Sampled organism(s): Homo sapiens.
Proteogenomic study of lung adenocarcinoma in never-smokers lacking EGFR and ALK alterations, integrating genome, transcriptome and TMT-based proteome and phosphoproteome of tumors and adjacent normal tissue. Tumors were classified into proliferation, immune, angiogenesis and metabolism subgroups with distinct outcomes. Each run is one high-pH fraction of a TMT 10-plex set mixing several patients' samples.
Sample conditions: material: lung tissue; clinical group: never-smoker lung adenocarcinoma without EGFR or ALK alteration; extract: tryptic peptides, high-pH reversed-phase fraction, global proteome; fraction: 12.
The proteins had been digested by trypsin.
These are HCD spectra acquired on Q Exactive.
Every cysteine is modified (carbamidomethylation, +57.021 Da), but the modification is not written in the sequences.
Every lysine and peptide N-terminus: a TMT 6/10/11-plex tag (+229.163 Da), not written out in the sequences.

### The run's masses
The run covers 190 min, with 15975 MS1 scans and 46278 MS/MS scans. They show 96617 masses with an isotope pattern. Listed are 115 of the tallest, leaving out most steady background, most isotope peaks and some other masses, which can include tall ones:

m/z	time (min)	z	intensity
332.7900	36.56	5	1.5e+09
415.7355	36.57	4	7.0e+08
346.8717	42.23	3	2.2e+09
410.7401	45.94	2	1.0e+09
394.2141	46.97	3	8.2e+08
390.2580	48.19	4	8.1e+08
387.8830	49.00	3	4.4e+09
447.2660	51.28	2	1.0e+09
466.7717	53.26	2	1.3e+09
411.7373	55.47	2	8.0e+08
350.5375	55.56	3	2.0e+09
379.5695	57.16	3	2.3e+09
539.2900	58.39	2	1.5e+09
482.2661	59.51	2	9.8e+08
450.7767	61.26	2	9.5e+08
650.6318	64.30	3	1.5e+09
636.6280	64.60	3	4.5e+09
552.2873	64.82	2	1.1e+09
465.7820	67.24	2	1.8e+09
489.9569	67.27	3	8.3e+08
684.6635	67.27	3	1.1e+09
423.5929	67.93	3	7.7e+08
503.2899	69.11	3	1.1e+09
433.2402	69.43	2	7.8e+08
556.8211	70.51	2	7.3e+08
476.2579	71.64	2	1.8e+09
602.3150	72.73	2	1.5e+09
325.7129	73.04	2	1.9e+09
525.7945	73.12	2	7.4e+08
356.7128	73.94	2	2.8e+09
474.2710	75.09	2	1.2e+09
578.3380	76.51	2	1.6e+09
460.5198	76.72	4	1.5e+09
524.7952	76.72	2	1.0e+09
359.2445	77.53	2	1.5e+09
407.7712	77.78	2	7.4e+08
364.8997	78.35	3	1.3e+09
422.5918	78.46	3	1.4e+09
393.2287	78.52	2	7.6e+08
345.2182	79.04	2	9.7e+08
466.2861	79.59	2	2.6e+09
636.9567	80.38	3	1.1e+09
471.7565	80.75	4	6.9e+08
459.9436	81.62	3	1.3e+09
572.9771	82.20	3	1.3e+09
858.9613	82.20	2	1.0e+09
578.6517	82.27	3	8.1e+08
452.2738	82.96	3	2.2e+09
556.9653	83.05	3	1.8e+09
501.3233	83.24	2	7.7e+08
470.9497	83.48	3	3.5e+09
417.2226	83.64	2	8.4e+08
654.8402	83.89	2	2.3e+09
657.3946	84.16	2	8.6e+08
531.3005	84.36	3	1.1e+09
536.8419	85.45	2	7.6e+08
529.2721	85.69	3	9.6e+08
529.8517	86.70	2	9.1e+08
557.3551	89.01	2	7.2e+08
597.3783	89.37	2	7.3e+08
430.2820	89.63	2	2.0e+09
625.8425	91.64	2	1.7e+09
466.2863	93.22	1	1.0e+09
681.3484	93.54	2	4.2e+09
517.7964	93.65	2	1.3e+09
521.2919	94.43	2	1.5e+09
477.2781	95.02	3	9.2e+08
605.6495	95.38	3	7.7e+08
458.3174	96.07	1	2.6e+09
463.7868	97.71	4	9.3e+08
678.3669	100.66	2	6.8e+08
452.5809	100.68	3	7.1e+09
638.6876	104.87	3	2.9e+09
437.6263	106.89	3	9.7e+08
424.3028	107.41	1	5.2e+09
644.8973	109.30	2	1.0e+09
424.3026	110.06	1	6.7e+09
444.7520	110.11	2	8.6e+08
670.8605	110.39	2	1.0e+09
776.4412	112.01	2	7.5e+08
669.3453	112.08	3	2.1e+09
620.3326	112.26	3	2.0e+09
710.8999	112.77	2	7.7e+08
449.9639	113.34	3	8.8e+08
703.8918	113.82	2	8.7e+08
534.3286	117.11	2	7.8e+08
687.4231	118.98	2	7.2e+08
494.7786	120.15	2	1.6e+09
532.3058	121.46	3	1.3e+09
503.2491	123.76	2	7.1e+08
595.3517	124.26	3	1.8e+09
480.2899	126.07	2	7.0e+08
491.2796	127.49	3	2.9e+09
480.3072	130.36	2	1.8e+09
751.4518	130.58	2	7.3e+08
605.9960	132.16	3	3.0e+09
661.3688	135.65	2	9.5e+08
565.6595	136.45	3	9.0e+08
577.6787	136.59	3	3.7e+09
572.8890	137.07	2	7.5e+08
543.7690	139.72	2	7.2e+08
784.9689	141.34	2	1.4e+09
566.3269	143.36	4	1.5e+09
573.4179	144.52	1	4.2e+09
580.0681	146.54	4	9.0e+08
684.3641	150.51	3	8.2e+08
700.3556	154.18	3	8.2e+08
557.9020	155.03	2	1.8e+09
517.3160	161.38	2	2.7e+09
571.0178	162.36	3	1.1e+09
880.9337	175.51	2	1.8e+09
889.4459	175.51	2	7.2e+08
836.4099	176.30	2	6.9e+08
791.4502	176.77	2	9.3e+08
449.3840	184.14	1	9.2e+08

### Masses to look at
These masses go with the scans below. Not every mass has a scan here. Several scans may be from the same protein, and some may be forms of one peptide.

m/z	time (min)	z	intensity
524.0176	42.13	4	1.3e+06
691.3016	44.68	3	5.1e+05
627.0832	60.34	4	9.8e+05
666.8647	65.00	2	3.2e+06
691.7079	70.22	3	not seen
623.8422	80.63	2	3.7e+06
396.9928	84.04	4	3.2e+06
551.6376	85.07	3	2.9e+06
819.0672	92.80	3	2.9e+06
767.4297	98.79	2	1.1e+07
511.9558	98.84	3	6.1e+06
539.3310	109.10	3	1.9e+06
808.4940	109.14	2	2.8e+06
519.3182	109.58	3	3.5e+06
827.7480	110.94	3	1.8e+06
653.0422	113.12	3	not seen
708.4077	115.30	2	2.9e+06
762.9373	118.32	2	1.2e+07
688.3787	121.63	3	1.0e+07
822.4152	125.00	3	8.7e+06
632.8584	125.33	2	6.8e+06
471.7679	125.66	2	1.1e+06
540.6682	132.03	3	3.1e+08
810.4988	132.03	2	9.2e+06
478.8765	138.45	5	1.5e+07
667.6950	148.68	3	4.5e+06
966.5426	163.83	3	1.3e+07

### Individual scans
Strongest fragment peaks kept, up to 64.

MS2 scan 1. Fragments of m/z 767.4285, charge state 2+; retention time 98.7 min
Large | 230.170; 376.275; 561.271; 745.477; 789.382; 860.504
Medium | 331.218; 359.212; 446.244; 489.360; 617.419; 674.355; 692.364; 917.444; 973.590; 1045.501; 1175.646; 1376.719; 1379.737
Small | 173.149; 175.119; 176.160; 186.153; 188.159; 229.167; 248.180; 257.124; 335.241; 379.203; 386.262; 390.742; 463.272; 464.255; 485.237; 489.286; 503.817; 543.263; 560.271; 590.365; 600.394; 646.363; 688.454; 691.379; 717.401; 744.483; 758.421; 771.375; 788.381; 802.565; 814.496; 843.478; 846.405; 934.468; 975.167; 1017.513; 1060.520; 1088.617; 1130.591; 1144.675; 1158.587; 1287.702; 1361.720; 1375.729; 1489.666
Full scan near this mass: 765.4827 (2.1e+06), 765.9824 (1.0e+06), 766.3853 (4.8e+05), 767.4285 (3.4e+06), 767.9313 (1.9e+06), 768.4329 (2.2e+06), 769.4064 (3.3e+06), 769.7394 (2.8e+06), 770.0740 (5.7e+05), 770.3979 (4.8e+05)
Interpreted peaks: 230.170 intact tag | 257.124 GAQ internal | 331.218 a1 | 359.212 b1 | 376.275 y1 | 446.244 b2 | 489.360 y2 | 543.263 b3-H2O | 561.271 b3 | 600.394 y3-NH3 | 617.419 y3 | 646.363 a4 | 674.355 b4 | 688.454 y4 | 745.477 y5 | 758.421 p-H2O^2 | 771.375 b5-H2O | 789.382 b5 | 843.478 y6-NH3 | 846.405 b6 | 860.504 y6 | 917.444 b7 | 973.590 y7 | 1045.501 b8 | 1088.617 y8 | 1130.591 a9 | 1158.587 b9 | 1175.646 y9
ID: ESDLN[Deamidated]GAQIK (confidence 99%)
Source protein: Lamin-B1 (LMNB1, P20700)

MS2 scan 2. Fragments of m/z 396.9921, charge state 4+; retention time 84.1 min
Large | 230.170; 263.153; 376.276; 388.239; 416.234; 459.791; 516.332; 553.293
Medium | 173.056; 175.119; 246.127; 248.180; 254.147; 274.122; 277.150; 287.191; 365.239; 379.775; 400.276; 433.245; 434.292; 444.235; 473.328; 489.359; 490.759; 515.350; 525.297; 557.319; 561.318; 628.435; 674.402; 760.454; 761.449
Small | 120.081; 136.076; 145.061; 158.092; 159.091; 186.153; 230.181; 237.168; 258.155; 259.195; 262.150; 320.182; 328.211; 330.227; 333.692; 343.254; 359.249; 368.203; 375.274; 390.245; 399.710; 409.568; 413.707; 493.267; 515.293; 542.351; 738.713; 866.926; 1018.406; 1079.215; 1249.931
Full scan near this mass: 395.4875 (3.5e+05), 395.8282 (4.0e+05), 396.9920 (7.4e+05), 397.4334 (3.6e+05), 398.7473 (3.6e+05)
Interpreted peaks: 230.170 intact tag | 246.127 IC-CO internal | 259.195 a1 | 274.122 IC internal | 277.150 b3^2 | 287.191 b1 | 333.692 b4^2 | 359.249 y1-NH3 | 376.276 y1 | 379.775 y4^2 | 388.239 a2 | 390.245 y7^3 | 413.707 b5^2 | 416.234 b2 | 459.791 y5^2 | 515.350 y2-NH3 | 516.332 y6^2 | 525.297 a3 | 553.293 b3 | 628.435 y3-NH3
ID: GEHICLIRK picked at isotope +1 (confidence 99%)
Source protein: Vinexin (SORBS3, O60504)

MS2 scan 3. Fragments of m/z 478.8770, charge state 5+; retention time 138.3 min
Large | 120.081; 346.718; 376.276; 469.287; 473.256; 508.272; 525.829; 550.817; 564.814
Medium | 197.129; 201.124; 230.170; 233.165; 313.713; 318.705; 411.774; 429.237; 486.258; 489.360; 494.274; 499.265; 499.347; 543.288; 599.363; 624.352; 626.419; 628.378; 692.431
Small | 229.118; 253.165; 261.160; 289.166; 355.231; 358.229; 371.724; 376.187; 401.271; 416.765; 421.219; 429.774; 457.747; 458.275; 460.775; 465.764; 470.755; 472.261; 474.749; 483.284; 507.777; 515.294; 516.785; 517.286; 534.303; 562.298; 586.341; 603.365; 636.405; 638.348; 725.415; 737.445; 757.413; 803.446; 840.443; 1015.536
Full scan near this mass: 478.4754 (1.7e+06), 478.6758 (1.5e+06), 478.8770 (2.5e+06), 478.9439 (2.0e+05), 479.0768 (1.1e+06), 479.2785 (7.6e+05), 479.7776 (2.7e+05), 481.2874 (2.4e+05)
Interpreted peaks: 120.081 imm. F | 201.124 DL-CO internal | 229.118 DL internal | 230.170 intact tag | 233.165 IF-CO internal | 261.160 IF internal | 313.713 y3^2 | 358.229 b2 | 371.724 b5^2 | 376.187 FLD internal | 376.276 y1 | 429.237 b6^2 | 470.755 b7-H2O^2 | 473.256 b3 | 489.360 y2 | 499.265 b8-H2O^2 | 508.272 b8^2 | 564.814 b9^2 | 586.341 b4 | 626.419 y3 | 638.348 b10^2 | 725.415 b5-NH3 | 840.443 b6-NH3 | 1015.536 b8
ID: AGDLRDTGIFLDLM[Oxidation]HLK picked at isotope +1 (confidence 90%)
Source protein: X-ray repair cross-complementing protein 6 (XRCC6, P12956)

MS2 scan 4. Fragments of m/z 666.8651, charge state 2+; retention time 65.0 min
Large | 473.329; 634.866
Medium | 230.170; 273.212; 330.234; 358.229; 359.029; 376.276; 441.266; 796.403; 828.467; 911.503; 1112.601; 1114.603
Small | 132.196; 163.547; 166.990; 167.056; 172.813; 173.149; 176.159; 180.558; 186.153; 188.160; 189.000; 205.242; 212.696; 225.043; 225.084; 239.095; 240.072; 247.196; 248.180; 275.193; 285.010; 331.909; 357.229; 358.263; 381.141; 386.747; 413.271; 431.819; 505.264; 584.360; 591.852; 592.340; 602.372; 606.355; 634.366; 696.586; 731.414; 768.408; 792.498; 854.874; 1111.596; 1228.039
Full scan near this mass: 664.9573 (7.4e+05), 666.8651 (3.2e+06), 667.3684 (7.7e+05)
Interpreted peaks: 230.170 intact tag | 330.234 a1 | 358.229 b1 | 358.263 y1-H2O | 376.276 y1 | 441.266 b2-CH4SO | 473.329 y2 | 505.264 b2 | 584.360 y3-H2O | 602.372 y3 | 634.866 p-CH4SO^2 | 731.414 y4 | 796.403 b5-CH4SO | 828.467 y5 | 911.503 y6-CH4SO
ID: QM[Oxidation]PEEPK (confidence 99%)
Source protein: SEC23-interacting protein (SEC23IP, Q9Y6Y8)

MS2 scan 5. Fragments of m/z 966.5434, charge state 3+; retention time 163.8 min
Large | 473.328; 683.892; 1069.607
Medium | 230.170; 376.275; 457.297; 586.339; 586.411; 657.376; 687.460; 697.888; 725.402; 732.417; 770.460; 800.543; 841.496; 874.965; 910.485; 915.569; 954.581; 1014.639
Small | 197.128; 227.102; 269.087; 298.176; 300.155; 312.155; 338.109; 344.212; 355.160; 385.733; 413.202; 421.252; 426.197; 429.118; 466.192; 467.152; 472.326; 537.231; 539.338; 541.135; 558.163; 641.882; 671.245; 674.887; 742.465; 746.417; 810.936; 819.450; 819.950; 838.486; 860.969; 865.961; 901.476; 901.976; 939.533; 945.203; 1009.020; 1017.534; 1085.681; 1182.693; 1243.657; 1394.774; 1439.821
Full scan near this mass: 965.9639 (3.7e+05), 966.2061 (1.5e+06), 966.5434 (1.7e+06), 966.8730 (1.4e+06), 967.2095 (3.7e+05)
Interpreted peaks: 227.102 EP internal | 230.170 intact tag | 300.155 ALD internal | 344.212 b1 | 355.160 PEQ internal | 376.275 y1 | 426.197 PEQA internal | 457.297 b2 | 473.328 y2 | 586.339 b3 | 586.411 y3 | 657.376 b4 | 687.460 y4 | 742.465 a5 | 770.460 b5 | 800.543 y5 | 841.496 b6 | 915.569 y6 | 945.203 p-CH4SO^3 | 954.581 b7 | 1014.639 y7 | 1069.607 b8 | 1085.681 y8 | 1182.693 b9 | 1394.774 b11-CH4SO | 1439.821 y11
ID: NLEALALDLM[Oxidation]EPEQAVDLTLPK (confidence 90%)
Source protein: X-ray repair cross-complementing protein 6 (XRCC6, P12956)

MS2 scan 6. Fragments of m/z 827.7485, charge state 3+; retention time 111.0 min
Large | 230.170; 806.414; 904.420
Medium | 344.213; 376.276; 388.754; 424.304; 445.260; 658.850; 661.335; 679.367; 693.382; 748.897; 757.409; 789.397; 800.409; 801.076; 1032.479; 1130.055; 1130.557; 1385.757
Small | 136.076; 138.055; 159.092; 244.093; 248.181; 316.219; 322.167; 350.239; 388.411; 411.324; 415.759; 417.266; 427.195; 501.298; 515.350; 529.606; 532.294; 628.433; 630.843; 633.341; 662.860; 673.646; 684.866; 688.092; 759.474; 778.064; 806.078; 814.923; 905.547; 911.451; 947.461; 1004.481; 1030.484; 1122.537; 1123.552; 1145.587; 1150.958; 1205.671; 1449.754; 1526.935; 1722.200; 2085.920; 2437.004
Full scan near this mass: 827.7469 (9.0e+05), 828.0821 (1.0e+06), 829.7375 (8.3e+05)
Interpreted peaks: 159.092 imm. W | 230.170 intact tag | 316.219 a1 | 344.213 b1 | 376.276 y1 | 388.754 y4^2 | 417.266 a2 | 445.260 b2 | 515.350 y2-NH3 | 532.294 b3 | 628.433 y3-NH3 | 633.341 a4 | 661.335 b4 | 759.474 y4-NH3 | 789.397 b5 | 806.414 p-CH4SO^3 | 904.420 b6 | 905.547 y5 | 1004.481 a7 | 1032.479 b7 | 1205.671 y8 | 1385.757 y10-CH4SO | 1449.754 y10
ID: NTSEQDQPM[Oxidation]GGWEMIRK (confidence 99%)
Source protein: Lamin-B1 (LMNB1, P20700)

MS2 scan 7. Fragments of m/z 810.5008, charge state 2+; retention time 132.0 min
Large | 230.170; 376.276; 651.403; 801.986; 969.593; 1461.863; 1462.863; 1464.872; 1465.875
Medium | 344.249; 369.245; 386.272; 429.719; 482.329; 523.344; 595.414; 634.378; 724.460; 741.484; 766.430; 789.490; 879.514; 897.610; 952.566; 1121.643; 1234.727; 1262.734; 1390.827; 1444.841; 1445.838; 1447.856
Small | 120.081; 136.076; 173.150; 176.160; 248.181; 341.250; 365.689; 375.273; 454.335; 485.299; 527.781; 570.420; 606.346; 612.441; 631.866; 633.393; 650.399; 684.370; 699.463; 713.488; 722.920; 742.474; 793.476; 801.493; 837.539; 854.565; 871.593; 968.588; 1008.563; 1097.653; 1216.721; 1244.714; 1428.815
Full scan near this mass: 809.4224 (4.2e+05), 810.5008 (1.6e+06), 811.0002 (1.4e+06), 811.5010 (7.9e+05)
Interpreted peaks: 120.081 imm. F | 230.170 intact tag | 376.276 y1 | 386.272 b1 | 482.329 b2-NH3 | 485.299 b6^2 | 523.344 y2 | 595.414 b3-NH3 | 612.441 b3 | 633.393 y3-H2O | 634.378 y3-NH3 | 651.403 y3 | 713.488 a4 | 724.460 b4-NH3 | 741.484 b4 | 766.430 y4 | 801.493 p-H2O^2 | 801.986 p-NH3^2 | 837.539 b5-NH3 | 854.565 b5 | 879.514 y5 | 952.566 b6-NH3 | 969.593 b6 | 1008.563 y6 | 1097.653 b7 | 1121.643 y7 | 1216.721 y8-H2O | 1234.727 y8 | 1244.714 b8
ID: RILELDQFK (confidence 99%)
Source protein: X-ray repair cross-complementing protein 6 (XRCC6, P12956)

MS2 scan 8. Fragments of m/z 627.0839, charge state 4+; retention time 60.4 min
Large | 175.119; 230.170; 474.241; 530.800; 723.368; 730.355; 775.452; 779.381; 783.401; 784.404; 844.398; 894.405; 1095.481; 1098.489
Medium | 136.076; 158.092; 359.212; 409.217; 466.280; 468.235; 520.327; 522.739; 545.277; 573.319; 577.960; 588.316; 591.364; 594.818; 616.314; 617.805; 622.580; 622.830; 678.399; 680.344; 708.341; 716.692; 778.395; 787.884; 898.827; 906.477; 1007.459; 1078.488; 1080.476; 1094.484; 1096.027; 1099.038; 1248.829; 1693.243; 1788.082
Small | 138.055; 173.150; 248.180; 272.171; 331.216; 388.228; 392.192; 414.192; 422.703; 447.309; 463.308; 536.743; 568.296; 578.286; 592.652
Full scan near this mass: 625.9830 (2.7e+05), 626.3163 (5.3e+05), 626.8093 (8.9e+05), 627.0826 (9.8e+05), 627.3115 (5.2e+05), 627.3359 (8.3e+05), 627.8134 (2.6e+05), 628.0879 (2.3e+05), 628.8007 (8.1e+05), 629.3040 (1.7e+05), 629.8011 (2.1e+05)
Interpreted peaks: 230.170 intact tag | 388.228 y6^2 | 463.308 y2 | 466.280 y7^2 | 520.327 y3 | 530.800 y8^2 | 588.316 y9^2 | 591.364 y4 | 592.652 y12^3 | 622.580 p-H2O^4 | 622.830 p-NH3^4 | 678.399 y5 | 716.692 y16^3 | 723.368 b10^2 | 730.355 b6 | 775.452 y6 | 779.381 b11-NH3^2 | 787.884 b11^2 | 844.398 b7
ID: GAGGEENKEN[Deamidated]ERPSAGSK (confidence 99%)
Source protein: Signal recognition particle subunit SRP68 (SRP68, Q9UHB9)

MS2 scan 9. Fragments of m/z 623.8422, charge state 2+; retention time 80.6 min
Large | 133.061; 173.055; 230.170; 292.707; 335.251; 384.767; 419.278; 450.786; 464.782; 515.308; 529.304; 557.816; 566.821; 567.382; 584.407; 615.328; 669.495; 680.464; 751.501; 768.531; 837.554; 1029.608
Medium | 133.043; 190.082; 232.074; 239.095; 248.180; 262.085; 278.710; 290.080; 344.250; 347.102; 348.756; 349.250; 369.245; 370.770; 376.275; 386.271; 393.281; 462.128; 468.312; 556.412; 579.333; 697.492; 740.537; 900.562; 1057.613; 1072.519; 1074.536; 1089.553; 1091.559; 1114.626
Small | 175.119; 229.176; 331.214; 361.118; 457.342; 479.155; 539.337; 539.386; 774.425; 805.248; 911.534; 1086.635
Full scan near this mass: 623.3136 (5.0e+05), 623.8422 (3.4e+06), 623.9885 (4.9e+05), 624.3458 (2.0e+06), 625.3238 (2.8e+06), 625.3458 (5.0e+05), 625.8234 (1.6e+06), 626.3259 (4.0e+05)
Interpreted peaks: 133.043 imm. C(cam) | 133.061 y1 | 173.055 y2-NH3 | 190.082 y2 | 230.170 intact tag | 232.074 AC internal | 262.085 CE-CO internal | 290.080 CE internal | 347.102 CEG internal | 349.250 b4^2 | 361.118 ACE internal | 384.767 b5^2 | 386.271 b1 | 457.342 a2 | 462.128 y4-NH3 | 464.782 b6^2 | 468.312 b2-NH3 | 479.155 y4 | 529.304 b7^2 | 556.412 a3 | 557.816 b8^2 | 567.382 b3-NH3 | 584.407 b3 | 615.328 p-NH3^2 | 669.495 a4 | 680.464 b4-NH3 | 697.492 b4 | 740.537 a5 | 751.501 b5-NH3 | 768.531 b5 | 911.534 b6-NH3 | 1029.608 a7 | 1057.613 b7 | 1086.635 a8 | 1114.626 b8
ID: RVVIACEGN (confidence 99%)
Source protein: Ribonuclease 4 (RNASE4, P34096)

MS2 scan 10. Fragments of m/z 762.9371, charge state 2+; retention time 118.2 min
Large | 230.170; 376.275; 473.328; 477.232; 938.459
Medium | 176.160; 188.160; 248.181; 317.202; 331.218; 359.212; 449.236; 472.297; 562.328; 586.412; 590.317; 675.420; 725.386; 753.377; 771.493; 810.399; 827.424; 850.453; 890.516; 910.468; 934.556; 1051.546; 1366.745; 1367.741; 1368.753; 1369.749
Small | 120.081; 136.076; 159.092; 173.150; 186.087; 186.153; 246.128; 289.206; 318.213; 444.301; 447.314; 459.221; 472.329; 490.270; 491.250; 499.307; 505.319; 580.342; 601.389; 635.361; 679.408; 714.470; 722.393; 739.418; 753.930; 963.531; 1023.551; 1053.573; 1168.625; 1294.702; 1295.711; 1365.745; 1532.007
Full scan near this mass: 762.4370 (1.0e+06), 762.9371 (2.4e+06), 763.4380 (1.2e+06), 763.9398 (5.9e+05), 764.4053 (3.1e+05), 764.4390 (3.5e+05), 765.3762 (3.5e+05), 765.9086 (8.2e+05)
Interpreted peaks: 136.076 imm. Y | 230.170 intact tag | 331.218 a1 | 359.212 b1 | 376.275 y1 | 444.301 a2 | 472.297 b2 | 505.319 y2 | 635.361 b3 | 675.420 y4 | 722.393 b4 | 753.930 p-H2O^2 | 850.453 b5 | 890.516 y6 | 963.531 b6 | 1053.573 y7
ID: ELYSQLGEK (confidence 99%)
Source protein: Negative elongation factor B (NELFB, Q8WX92)

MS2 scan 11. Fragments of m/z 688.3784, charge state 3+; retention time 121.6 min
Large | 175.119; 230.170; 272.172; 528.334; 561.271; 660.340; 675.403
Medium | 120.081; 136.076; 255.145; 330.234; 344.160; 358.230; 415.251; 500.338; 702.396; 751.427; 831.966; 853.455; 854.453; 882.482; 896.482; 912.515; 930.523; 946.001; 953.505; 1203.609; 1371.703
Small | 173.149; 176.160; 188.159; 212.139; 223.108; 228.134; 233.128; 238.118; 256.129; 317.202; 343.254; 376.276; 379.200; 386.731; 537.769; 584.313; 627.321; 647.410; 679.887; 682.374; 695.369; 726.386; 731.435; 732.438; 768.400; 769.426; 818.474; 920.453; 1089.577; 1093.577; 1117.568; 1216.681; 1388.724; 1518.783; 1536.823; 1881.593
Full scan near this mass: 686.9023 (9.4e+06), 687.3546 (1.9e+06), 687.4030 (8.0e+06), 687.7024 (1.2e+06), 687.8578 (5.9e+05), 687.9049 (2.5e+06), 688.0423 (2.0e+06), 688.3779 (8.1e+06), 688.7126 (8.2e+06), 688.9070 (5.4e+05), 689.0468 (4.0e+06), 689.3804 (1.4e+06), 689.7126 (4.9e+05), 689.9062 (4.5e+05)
Interpreted peaks: 120.081 imm. F | 136.076 imm. Y | 175.119 y1 | 228.134 VQ internal | 230.170 intact tag | 238.118 PAS-H2O internal | 255.145 y2-NH3 | 256.129 PAS internal | 272.172 y2 | 330.234 a1 | 358.230 b1 | 415.251 b2 | 500.338 a3 | 528.334 b3 | 627.321 y5-NH3 | 647.410 a4 | 675.403 b4 | 682.374 p-H2O^3 | 726.386 y6-NH3 | 768.400 y13^2 | 831.966 b13^2 | 853.455 y15^2 | 854.453 y7-NH3 | 896.482 b14^2 | 912.515 b7-H2O | 930.523 b7 | 1093.577 b8 | 1203.609 y10-NH3 | 1371.703 y12-NH3 | 1388.724 y12 | 1518.783 y13-NH3
ID: QGIFPASYVQVSREPR (confidence 99%)
Source protein: Vinexin (SORBS3, O60504)

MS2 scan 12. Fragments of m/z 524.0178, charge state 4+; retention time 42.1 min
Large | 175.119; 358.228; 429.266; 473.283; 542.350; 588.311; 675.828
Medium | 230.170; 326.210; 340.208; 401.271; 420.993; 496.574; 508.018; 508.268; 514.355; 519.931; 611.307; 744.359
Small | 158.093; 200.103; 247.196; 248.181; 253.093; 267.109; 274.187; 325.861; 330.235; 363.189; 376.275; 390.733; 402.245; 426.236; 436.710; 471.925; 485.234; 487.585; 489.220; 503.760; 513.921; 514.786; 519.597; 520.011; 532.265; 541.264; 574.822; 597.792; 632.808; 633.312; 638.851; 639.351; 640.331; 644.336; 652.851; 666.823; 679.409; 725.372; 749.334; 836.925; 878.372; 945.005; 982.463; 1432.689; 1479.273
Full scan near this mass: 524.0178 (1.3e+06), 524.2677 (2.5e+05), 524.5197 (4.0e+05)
Interpreted peaks: 158.093 y1-NH3 | 175.119 y1 | 200.103 AQ internal | 230.170 intact tag | 253.093 HD internal | 267.109 HE internal | 274.187 y2 | 330.235 a1 | 340.208 b4^2 | 358.228 b1 | 363.189 y6^2 | 401.271 a2 | 402.245 y3 | 429.266 b2 | 473.283 y4 | 508.018 p-CH4SO^4 | 508.268 p-CH4SO^4 iso1 | 514.355 a3 | 542.350 b3 | 588.311 y5 | 679.409 b4 | 725.372 y6 | 982.463 y8
ID: QALHEM[Oxidation]REQHDAQVR (confidence 99%)
Source protein: Lamin-B1 (LMNB1, P20700)

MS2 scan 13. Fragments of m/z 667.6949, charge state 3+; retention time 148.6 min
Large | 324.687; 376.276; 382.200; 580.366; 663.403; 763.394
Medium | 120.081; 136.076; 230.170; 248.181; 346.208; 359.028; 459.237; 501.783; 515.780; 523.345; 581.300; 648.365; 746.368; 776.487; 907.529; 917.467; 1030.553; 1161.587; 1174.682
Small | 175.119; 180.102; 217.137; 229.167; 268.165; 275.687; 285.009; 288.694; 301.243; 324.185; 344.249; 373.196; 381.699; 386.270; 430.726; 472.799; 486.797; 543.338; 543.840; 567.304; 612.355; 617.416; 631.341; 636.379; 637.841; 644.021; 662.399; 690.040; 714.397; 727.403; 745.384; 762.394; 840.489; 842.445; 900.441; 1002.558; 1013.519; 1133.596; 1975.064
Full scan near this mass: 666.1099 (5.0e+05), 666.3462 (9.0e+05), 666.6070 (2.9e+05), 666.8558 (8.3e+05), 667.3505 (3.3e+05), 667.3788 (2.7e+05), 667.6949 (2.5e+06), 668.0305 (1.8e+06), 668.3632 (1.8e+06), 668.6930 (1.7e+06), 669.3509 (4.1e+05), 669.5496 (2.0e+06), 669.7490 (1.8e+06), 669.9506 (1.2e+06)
Interpreted peaks: 120.081 imm. F | 230.170 intact tag | 268.165 PGL internal | 324.687 b3^2 | 373.196 b4-H2O^2 | 376.276 y1 | 382.200 b4^2 | 386.270 b1 | 430.726 b5^2 | 459.237 b6^2 | 515.780 b7^2 | 523.345 y2 | 580.366 y3 | 581.300 b8^2 | 631.341 b3-NH3 | 637.841 b9^2 | 648.365 b3 | 663.403 y4-CH4SO | 727.403 y4 | 745.384 b4-H2O | 746.368 b4-NH3 | 763.394 b4 | 776.487 y5-CH4SO | 840.489 y5 | 900.441 b6-NH3 | 907.529 y6-CH4SO | 917.467 b6 | 1002.558 a7 | 1013.519 b7-NH3 | 1030.553 b7 | 1133.596 a8 | 1161.587 b8 | 1174.682 y9-CH4SO
ID: RFDDPGLMLM[Oxidation]GFK (confidence 99%)
Source protein: X-ray repair cross-complementing protein 6 (XRCC6, P12956)

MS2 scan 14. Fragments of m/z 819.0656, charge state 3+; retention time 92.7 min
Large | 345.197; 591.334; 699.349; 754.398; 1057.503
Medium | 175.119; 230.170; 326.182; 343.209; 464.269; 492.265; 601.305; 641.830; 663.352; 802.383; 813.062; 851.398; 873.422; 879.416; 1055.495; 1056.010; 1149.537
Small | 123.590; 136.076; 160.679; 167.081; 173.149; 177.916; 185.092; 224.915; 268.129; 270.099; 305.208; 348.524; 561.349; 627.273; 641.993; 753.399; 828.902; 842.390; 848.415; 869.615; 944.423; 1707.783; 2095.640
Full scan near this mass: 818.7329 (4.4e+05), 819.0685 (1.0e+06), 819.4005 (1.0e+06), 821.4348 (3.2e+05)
Interpreted peaks: 136.076 imm. Y | 167.081 PS-H2O internal | 175.119 y1 | 185.092 PS internal | 230.170 intact tag | 326.182 y3-NH3 | 343.209 y3 | 345.197 b1 | 464.269 a2 | 492.265 b2 | 591.334 b3 | 601.305 y7 | 641.830 b9^2 | 699.349 b10^2 | 754.398 b4 | 802.383 y9 | 813.062 p-NH3^3 | 842.390 y18-NH3^2 | 873.422 y10 | 1055.495 y21^2 | 1057.503 y12
ID: DFVYPSSTRDPSASNGGGSPAR picked at isotope +1 (confidence 99%)
Source protein: Vinexin (SORBS3, O60504)

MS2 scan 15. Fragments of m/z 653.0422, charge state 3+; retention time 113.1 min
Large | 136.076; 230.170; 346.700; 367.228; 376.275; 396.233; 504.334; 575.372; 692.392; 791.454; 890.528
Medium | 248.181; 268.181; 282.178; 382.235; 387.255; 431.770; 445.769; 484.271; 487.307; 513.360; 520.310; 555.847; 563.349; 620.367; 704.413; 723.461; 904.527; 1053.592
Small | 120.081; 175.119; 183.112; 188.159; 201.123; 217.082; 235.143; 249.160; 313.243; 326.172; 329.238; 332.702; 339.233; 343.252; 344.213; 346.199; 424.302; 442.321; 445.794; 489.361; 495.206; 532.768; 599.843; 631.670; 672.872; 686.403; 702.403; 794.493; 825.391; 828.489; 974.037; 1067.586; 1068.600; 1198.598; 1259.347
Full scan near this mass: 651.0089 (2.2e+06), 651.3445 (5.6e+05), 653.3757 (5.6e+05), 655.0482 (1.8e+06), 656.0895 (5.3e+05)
Interpreted peaks: 136.076 imm. Y | 183.112 LS-H2O internal | 201.123 LS internal | 217.082 SE internal | 230.170 intact tag | 282.178 b3^2 | 326.172 PVE internal | 339.233 a1 | 346.700 b4^2 | 367.228 b1 | 376.275 y1 | 396.233 b5^2 | 445.769 b6^2 | 487.307 y2-NH3 | 504.334 y2 | 563.349 b3 | 575.372 y3 | 686.403 y4-H2O | 692.392 b4 | 704.413 y4 | 791.454 b5 | 890.528 b6 | 904.527 y6 | 1053.592 b7 | 1067.586 y7
ID: HPVEVVYLSEAQK (confidence 95%)
Source protein: Putative pre-mRNA-splicing factor ATP-dependent RNA helicase DHX32 (DHX32, Q7L7V1)

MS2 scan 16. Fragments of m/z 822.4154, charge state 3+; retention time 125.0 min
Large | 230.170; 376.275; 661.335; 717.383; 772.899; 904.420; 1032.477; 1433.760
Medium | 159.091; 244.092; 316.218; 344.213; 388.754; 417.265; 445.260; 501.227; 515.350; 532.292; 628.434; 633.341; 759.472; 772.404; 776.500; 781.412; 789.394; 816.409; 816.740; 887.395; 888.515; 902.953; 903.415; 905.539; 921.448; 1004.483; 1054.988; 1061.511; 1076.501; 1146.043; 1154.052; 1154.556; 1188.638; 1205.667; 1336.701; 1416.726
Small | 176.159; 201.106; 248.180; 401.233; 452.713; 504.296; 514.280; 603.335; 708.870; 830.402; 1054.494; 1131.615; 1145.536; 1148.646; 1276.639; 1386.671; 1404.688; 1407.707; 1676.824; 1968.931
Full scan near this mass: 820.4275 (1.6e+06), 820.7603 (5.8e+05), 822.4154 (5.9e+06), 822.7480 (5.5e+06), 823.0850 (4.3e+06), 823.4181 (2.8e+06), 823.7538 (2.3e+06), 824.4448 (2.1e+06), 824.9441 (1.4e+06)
Against scan 6, this peptide measures about 16.00 Da lighter. The peaks in common include scan 6's b4, b5, b6, b7, y1, y4^2, y5 and y8. Shifted by that mass: that scan's y10 to 1433.760.
Interpreted peaks: 159.091 imm. W | 230.170 intact tag | 244.092 QD internal | 316.218 a1 | 344.213 b1 | 376.275 y1 | 388.754 y4^2 | 401.233 MIR internal | 417.265 a2 | 445.260 b2 | 504.296 a3 | 514.280 b3-H2O | 515.350 y2-NH3 | 532.292 b3 | 603.335 y8^2 | 628.434 y3-NH3 | 633.341 a4 | 661.335 b4 | 708.870 y10-NH3^2 | 717.383 y10^2 | 759.472 y4-NH3 | 772.404 y11-H2O^2 | 772.899 y11-NH3^2 | 776.500 y4 | 781.412 y11^2 | 789.394 b5 | 816.409 p-H2O^3 | 816.740 p-NH3^3 | 887.395 b6-NH3 | 888.515 y5-NH3 | 902.953 y13^2 | 904.420 b6 | 905.539 y5 | 1004.483 a7 | 1032.477 b7 | 1061.511 y16^2 | 1131.615 y7-NH3 | 1148.646 y7 | 1188.638 y8-NH3 | 1205.667 y8 | 1336.701 y9 | 1416.726 y10-NH3 | 1433.760 y10
ID: NTSEQDQPMGGWEMIRK (confidence 99%)
Source protein: Lamin-B1 (LMNB1, P20700)

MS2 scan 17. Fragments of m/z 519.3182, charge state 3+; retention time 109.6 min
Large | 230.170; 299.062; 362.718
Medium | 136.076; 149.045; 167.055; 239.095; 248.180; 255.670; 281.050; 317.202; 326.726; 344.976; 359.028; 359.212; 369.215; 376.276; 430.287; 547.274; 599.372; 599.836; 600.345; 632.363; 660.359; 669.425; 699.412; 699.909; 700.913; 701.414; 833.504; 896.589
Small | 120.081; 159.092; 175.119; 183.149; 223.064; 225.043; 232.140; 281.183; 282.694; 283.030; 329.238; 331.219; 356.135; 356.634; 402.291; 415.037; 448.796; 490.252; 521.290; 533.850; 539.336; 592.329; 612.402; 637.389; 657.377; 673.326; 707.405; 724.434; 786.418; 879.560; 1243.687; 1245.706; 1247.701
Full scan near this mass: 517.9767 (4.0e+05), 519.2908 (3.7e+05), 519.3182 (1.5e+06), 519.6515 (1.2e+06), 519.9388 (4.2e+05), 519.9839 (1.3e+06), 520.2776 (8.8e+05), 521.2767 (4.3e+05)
Interpreted peaks: 230.170 intact tag | 331.219 a1 | 359.212 b1 | 376.276 y1 | 448.796 y6^2 | 490.252 b2 | 533.850 y8^2 | 547.274 b3 | 599.372 y9^2 | 612.402 y3-NH3 | 632.363 a4 | 660.359 b4 | 669.425 y4-NH3 | 879.560 y6-NH3 | 896.589 y6
ID: EMGIPLGPRK (confidence 98%)
Source protein: SEC23-interacting protein (SEC23IP, Q9Y6Y8)

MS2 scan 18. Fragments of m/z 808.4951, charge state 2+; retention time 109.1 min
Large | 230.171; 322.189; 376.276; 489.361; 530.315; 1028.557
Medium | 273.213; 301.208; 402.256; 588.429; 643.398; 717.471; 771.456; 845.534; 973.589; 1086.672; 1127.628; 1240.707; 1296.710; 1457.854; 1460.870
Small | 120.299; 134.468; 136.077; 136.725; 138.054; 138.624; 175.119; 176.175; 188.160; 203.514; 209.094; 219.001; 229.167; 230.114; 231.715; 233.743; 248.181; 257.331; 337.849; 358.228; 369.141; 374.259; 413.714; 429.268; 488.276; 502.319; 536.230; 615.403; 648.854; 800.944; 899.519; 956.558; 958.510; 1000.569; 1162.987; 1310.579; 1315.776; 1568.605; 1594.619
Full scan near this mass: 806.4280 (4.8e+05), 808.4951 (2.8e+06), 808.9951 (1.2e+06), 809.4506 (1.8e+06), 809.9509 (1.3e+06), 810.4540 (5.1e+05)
Interpreted peaks: 230.114 TQ internal | 230.171 intact tag | 273.213 a1 | 301.208 b1 | 374.259 a2 | 376.276 y1 | 402.256 b2 | 489.361 y2 | 502.319 a3 | 530.315 b3 | 588.429 y3 | 615.403 a4 | 643.398 b4 | 717.471 y4 | 771.456 b5 | 845.534 y5 | 899.519 b6 | 956.558 y6-NH3 | 973.589 y6 | 1000.569 a7 | 1028.557 b7 | 1086.672 y7 | 1127.628 b8 | 1240.707 b9 | 1315.776 y9
ID: ATQIQQEVIK (confidence 99%)
Source protein: Protein C10 (C12orf57, Q99622)

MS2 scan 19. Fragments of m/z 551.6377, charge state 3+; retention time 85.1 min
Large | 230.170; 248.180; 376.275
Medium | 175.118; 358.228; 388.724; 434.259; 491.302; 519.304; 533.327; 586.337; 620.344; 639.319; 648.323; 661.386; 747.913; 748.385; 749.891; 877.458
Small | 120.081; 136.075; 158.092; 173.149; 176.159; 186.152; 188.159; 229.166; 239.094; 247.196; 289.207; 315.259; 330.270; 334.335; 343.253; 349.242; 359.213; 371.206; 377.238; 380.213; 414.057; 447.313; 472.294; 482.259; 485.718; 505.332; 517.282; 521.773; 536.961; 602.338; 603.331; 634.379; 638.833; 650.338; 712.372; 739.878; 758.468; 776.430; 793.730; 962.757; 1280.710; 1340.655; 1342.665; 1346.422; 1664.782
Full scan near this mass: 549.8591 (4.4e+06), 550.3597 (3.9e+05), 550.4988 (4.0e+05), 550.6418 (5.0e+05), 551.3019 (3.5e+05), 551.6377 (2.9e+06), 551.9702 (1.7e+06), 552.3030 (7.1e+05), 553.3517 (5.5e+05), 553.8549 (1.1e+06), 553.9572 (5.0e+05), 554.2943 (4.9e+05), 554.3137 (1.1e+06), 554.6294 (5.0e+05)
Interpreted peaks: 120.081 imm. F | 230.170 intact tag | 349.242 a1 | 376.275 y1 | 377.238 b1 | 380.213 y4-NH3^2 | 388.724 y4^2 | 434.259 b2 | 491.302 y2 | 505.332 a3 | 517.282 b7^2 | 533.327 b3 | 602.338 y3-H2O | 620.344 y3 | 638.833 y9^2 | 639.319 b9^2 | 661.386 b4 | 877.458 b6
ID: FGVQTDRQ[Deamidated]DK (confidence 99%)
Source protein: Src substrate cortactin (CTTN, Q14247)

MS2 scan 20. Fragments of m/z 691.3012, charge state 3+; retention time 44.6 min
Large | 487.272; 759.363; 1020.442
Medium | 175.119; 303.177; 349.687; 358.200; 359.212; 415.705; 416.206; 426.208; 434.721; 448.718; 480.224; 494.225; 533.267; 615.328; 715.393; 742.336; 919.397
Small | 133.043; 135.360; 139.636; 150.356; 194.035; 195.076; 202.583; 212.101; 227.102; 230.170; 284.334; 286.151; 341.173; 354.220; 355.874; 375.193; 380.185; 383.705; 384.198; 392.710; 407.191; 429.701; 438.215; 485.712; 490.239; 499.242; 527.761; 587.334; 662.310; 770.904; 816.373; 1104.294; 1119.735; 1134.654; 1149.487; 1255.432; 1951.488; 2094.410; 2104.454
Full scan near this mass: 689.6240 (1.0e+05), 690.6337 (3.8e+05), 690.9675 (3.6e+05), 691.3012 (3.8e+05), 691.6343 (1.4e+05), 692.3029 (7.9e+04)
Interpreted peaks: 133.043 imm. C(cam) | 175.119 y1 | 227.102 PE internal | 230.170 intact tag | 286.151 y2-NH3 | 303.177 y2 | 359.212 b1 | 380.185 y6^2 | 487.272 b2 | 533.267 y4 | 587.334 a3 | 615.328 b3 | 662.310 y5 | 742.336 y6-NH3 | 759.363 y6 | 919.397 y7 | 1020.442 y8 | 1149.487 y9
ID: EQQM[Oxidation]CETCPETEQR picked at isotope +1 (confidence 90%)
Source protein: Putative pre-mRNA-splicing factor ATP-dependent RNA helicase DHX32 (DHX32, Q7L7V1)

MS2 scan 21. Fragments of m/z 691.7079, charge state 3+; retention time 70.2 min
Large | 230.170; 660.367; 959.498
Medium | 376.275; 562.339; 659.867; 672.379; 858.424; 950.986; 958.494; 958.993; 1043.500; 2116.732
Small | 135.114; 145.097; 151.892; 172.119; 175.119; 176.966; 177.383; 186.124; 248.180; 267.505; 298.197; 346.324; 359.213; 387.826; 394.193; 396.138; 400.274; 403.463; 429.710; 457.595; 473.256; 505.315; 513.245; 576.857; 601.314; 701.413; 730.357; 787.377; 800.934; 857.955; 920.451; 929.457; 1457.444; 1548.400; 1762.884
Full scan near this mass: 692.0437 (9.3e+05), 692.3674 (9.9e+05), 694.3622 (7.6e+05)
Interpreted peaks: 230.170 intact tag | 359.213 b1 | 376.275 y1 | 473.256 b2 | 505.315 y2 | 562.339 y3 | 601.314 b3 | 672.379 y11^2 | 701.413 y4-NH3 | 730.357 b4 | 787.377 b5 | 800.934 y13^2 | 857.955 y14^2 | 858.424 b6 | 929.457 b7 | 1043.500 b8
ID: ENQEGAANVNVRGEK (confidence 99%)
Source protein: Spartin (SPART, Q8N0X7)

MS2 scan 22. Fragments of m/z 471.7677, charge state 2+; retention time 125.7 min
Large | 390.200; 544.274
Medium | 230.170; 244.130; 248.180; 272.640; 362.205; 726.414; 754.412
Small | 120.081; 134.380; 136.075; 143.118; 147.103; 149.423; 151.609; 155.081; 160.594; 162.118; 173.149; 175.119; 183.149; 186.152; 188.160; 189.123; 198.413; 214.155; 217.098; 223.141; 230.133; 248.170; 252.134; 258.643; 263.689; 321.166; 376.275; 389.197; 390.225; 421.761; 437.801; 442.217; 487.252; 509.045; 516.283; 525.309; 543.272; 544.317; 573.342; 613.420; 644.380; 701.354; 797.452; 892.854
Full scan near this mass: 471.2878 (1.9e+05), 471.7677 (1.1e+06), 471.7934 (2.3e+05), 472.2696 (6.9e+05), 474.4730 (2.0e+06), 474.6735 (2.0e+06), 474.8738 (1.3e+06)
Interpreted peaks: 155.081 PG internal | 189.123 y2 | 230.170 intact tag | 252.134 PGP internal | 362.205 a1 | 390.200 b1 | 487.252 b2 | 516.283 a3 | 544.274 b3 | 726.414 a5 | 754.412 b5
ID: CPGPLAV (confidence 65%) / something unlisted (confidence 35%)
Source protein: SEC23-interacting protein (SEC23IP, Q9Y6Y8), if the peptide is right

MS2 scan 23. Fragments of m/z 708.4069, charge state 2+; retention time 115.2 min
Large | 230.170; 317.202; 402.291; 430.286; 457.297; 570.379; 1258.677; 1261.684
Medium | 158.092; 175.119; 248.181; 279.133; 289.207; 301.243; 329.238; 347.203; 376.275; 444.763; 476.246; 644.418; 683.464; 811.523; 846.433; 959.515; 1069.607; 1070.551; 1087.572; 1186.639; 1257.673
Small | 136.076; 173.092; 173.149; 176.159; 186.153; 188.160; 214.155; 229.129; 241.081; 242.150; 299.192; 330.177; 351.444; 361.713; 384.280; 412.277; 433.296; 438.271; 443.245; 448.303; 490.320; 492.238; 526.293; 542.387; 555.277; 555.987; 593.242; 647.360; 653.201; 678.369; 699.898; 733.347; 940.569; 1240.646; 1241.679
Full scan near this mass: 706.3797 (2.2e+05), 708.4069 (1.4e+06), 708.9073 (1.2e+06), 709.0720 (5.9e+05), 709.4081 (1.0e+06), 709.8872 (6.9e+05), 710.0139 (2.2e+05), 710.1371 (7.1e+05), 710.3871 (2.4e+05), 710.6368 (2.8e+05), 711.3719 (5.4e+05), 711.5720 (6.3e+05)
Interpreted peaks: 158.092 y1-NH3 | 175.119 y1 | 229.129 y2-NH3 | 230.170 intact tag | 301.243 a1 | 329.238 b1 | 330.177 y3-NH3 | 347.203 y3 | 457.297 b2 | 476.246 y4 | 542.387 a3 | 570.379 b3 | 683.464 b4 | 699.898 p-NH3^2 | 733.347 y6 | 811.523 b5 | 846.433 y7 | 940.569 b6 | 959.515 y8 | 1069.607 b7 | 1070.551 y9-NH3 | 1087.572 y9
ID: VQLLQEETAR (confidence 99%)
Source protein: Progesterone-induced-blocking factor 1 (PIBF1, Q8WXW3)

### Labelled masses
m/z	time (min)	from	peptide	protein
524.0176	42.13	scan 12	QALHEM[Oxidation]REQHDAQVR	LMNB1
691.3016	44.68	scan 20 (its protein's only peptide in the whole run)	EQQM[Oxidation]CETCPETEQR picked at isotope +1	DHX32 (rests on one peptide)
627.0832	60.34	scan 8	GAGGEENKEN[Deamidated]ERPSAGSK	SRP68
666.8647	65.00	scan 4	QM[Oxidation]PEEPK	SEC23IP
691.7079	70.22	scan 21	ENQEGAANVNVRGEK	SPART
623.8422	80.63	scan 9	RVVIACEGN	RNASE4
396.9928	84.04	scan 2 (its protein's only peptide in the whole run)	GEHICLIRK picked at isotope +1	SORBS3 (rests on one peptide)
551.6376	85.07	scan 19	FGVQTDRQ[Deamidated]DK	CTTN
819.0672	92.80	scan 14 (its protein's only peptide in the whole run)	DFVYPSSTRDPSASNGGGSPAR picked at isotope +1	SORBS3 (rests on one peptide)
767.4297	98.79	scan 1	ESDLN[Deamidated]GAQIK	LMNB1
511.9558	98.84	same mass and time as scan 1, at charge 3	ESDLN[Deamidated]GAQIK	LMNB1
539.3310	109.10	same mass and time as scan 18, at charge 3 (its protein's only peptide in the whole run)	ATQIQQEVIK	C12orf57 (rests on one peptide)
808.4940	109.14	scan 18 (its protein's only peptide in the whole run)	ATQIQQEVIK	C12orf57 (rests on one peptide)
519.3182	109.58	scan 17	EMGIPLGPRK	SEC23IP
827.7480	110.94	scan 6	NTSEQDQPM[Oxidation]GGWEMIRK	LMNB1
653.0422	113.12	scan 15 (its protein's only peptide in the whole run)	HPVEVVYLSEAQK	DHX32 (rests on one peptide)
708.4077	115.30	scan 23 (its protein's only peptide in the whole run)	VQLLQEETAR	PIBF1 (rests on one peptide)
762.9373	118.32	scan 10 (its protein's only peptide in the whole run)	ELYSQLGEK	NELFB (rests on one peptide)
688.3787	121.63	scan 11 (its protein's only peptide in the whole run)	QGIFPASYVQVSREPR	SORBS3 (rests on one peptide)
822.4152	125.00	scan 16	NTSEQDQPMGGWEMIRK	LMNB1
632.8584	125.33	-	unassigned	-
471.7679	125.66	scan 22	CPGPLAV (uncertain)	SEC23IP, if the peptide is right
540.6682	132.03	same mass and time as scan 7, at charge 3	RILELDQFK	XRCC6
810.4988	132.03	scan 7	RILELDQFK	XRCC6
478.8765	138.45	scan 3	AGDLRDTGIFLDLM[Oxidation]HLK picked at isotope +1	XRCC6
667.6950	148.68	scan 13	RFDDPGLMLM[Oxidation]GFK	XRCC6
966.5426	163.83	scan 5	NLEALALDLM[Oxidation]EPEQAVDLTLPK	XRCC6

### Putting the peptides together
- Scans 1, 6, 12 and 16: 3 peptides of Lamin-B1 (LMNB1, P20700). These scans cover residues 125-134, 244-258 and 458-474 of its 586 residues.
- Scans 2, 11 and 14: 3 peptides of Vinexin (SORBS3, O60504). These scans cover residues 355-376, 478-486 and 502-517 of its 671 residues.
- Scans 3, 5, 7 and 13: 4 peptides of X-ray repair cross-complementing protein 6 (XRCC6, P12956). These scans cover residues 115-123, 190-206, 339-351 and 489-510 of its 609 residues.
- Scans 4 and 17: 2 peptides of SEC23-interacting protein (SEC23IP, Q9Y6Y8). These scans cover residues 624-630 and 685-694 of its 1000 residues. Scan 22 may belong here too.
- Scans 15 and 20: 2 peptides of Putative pre-mRNA-splicing factor ATP-dependent RNA helicase DHX32 (DHX32, Q7L7V1). These scans cover residues 241-253 and 726-739 of its 743 residues.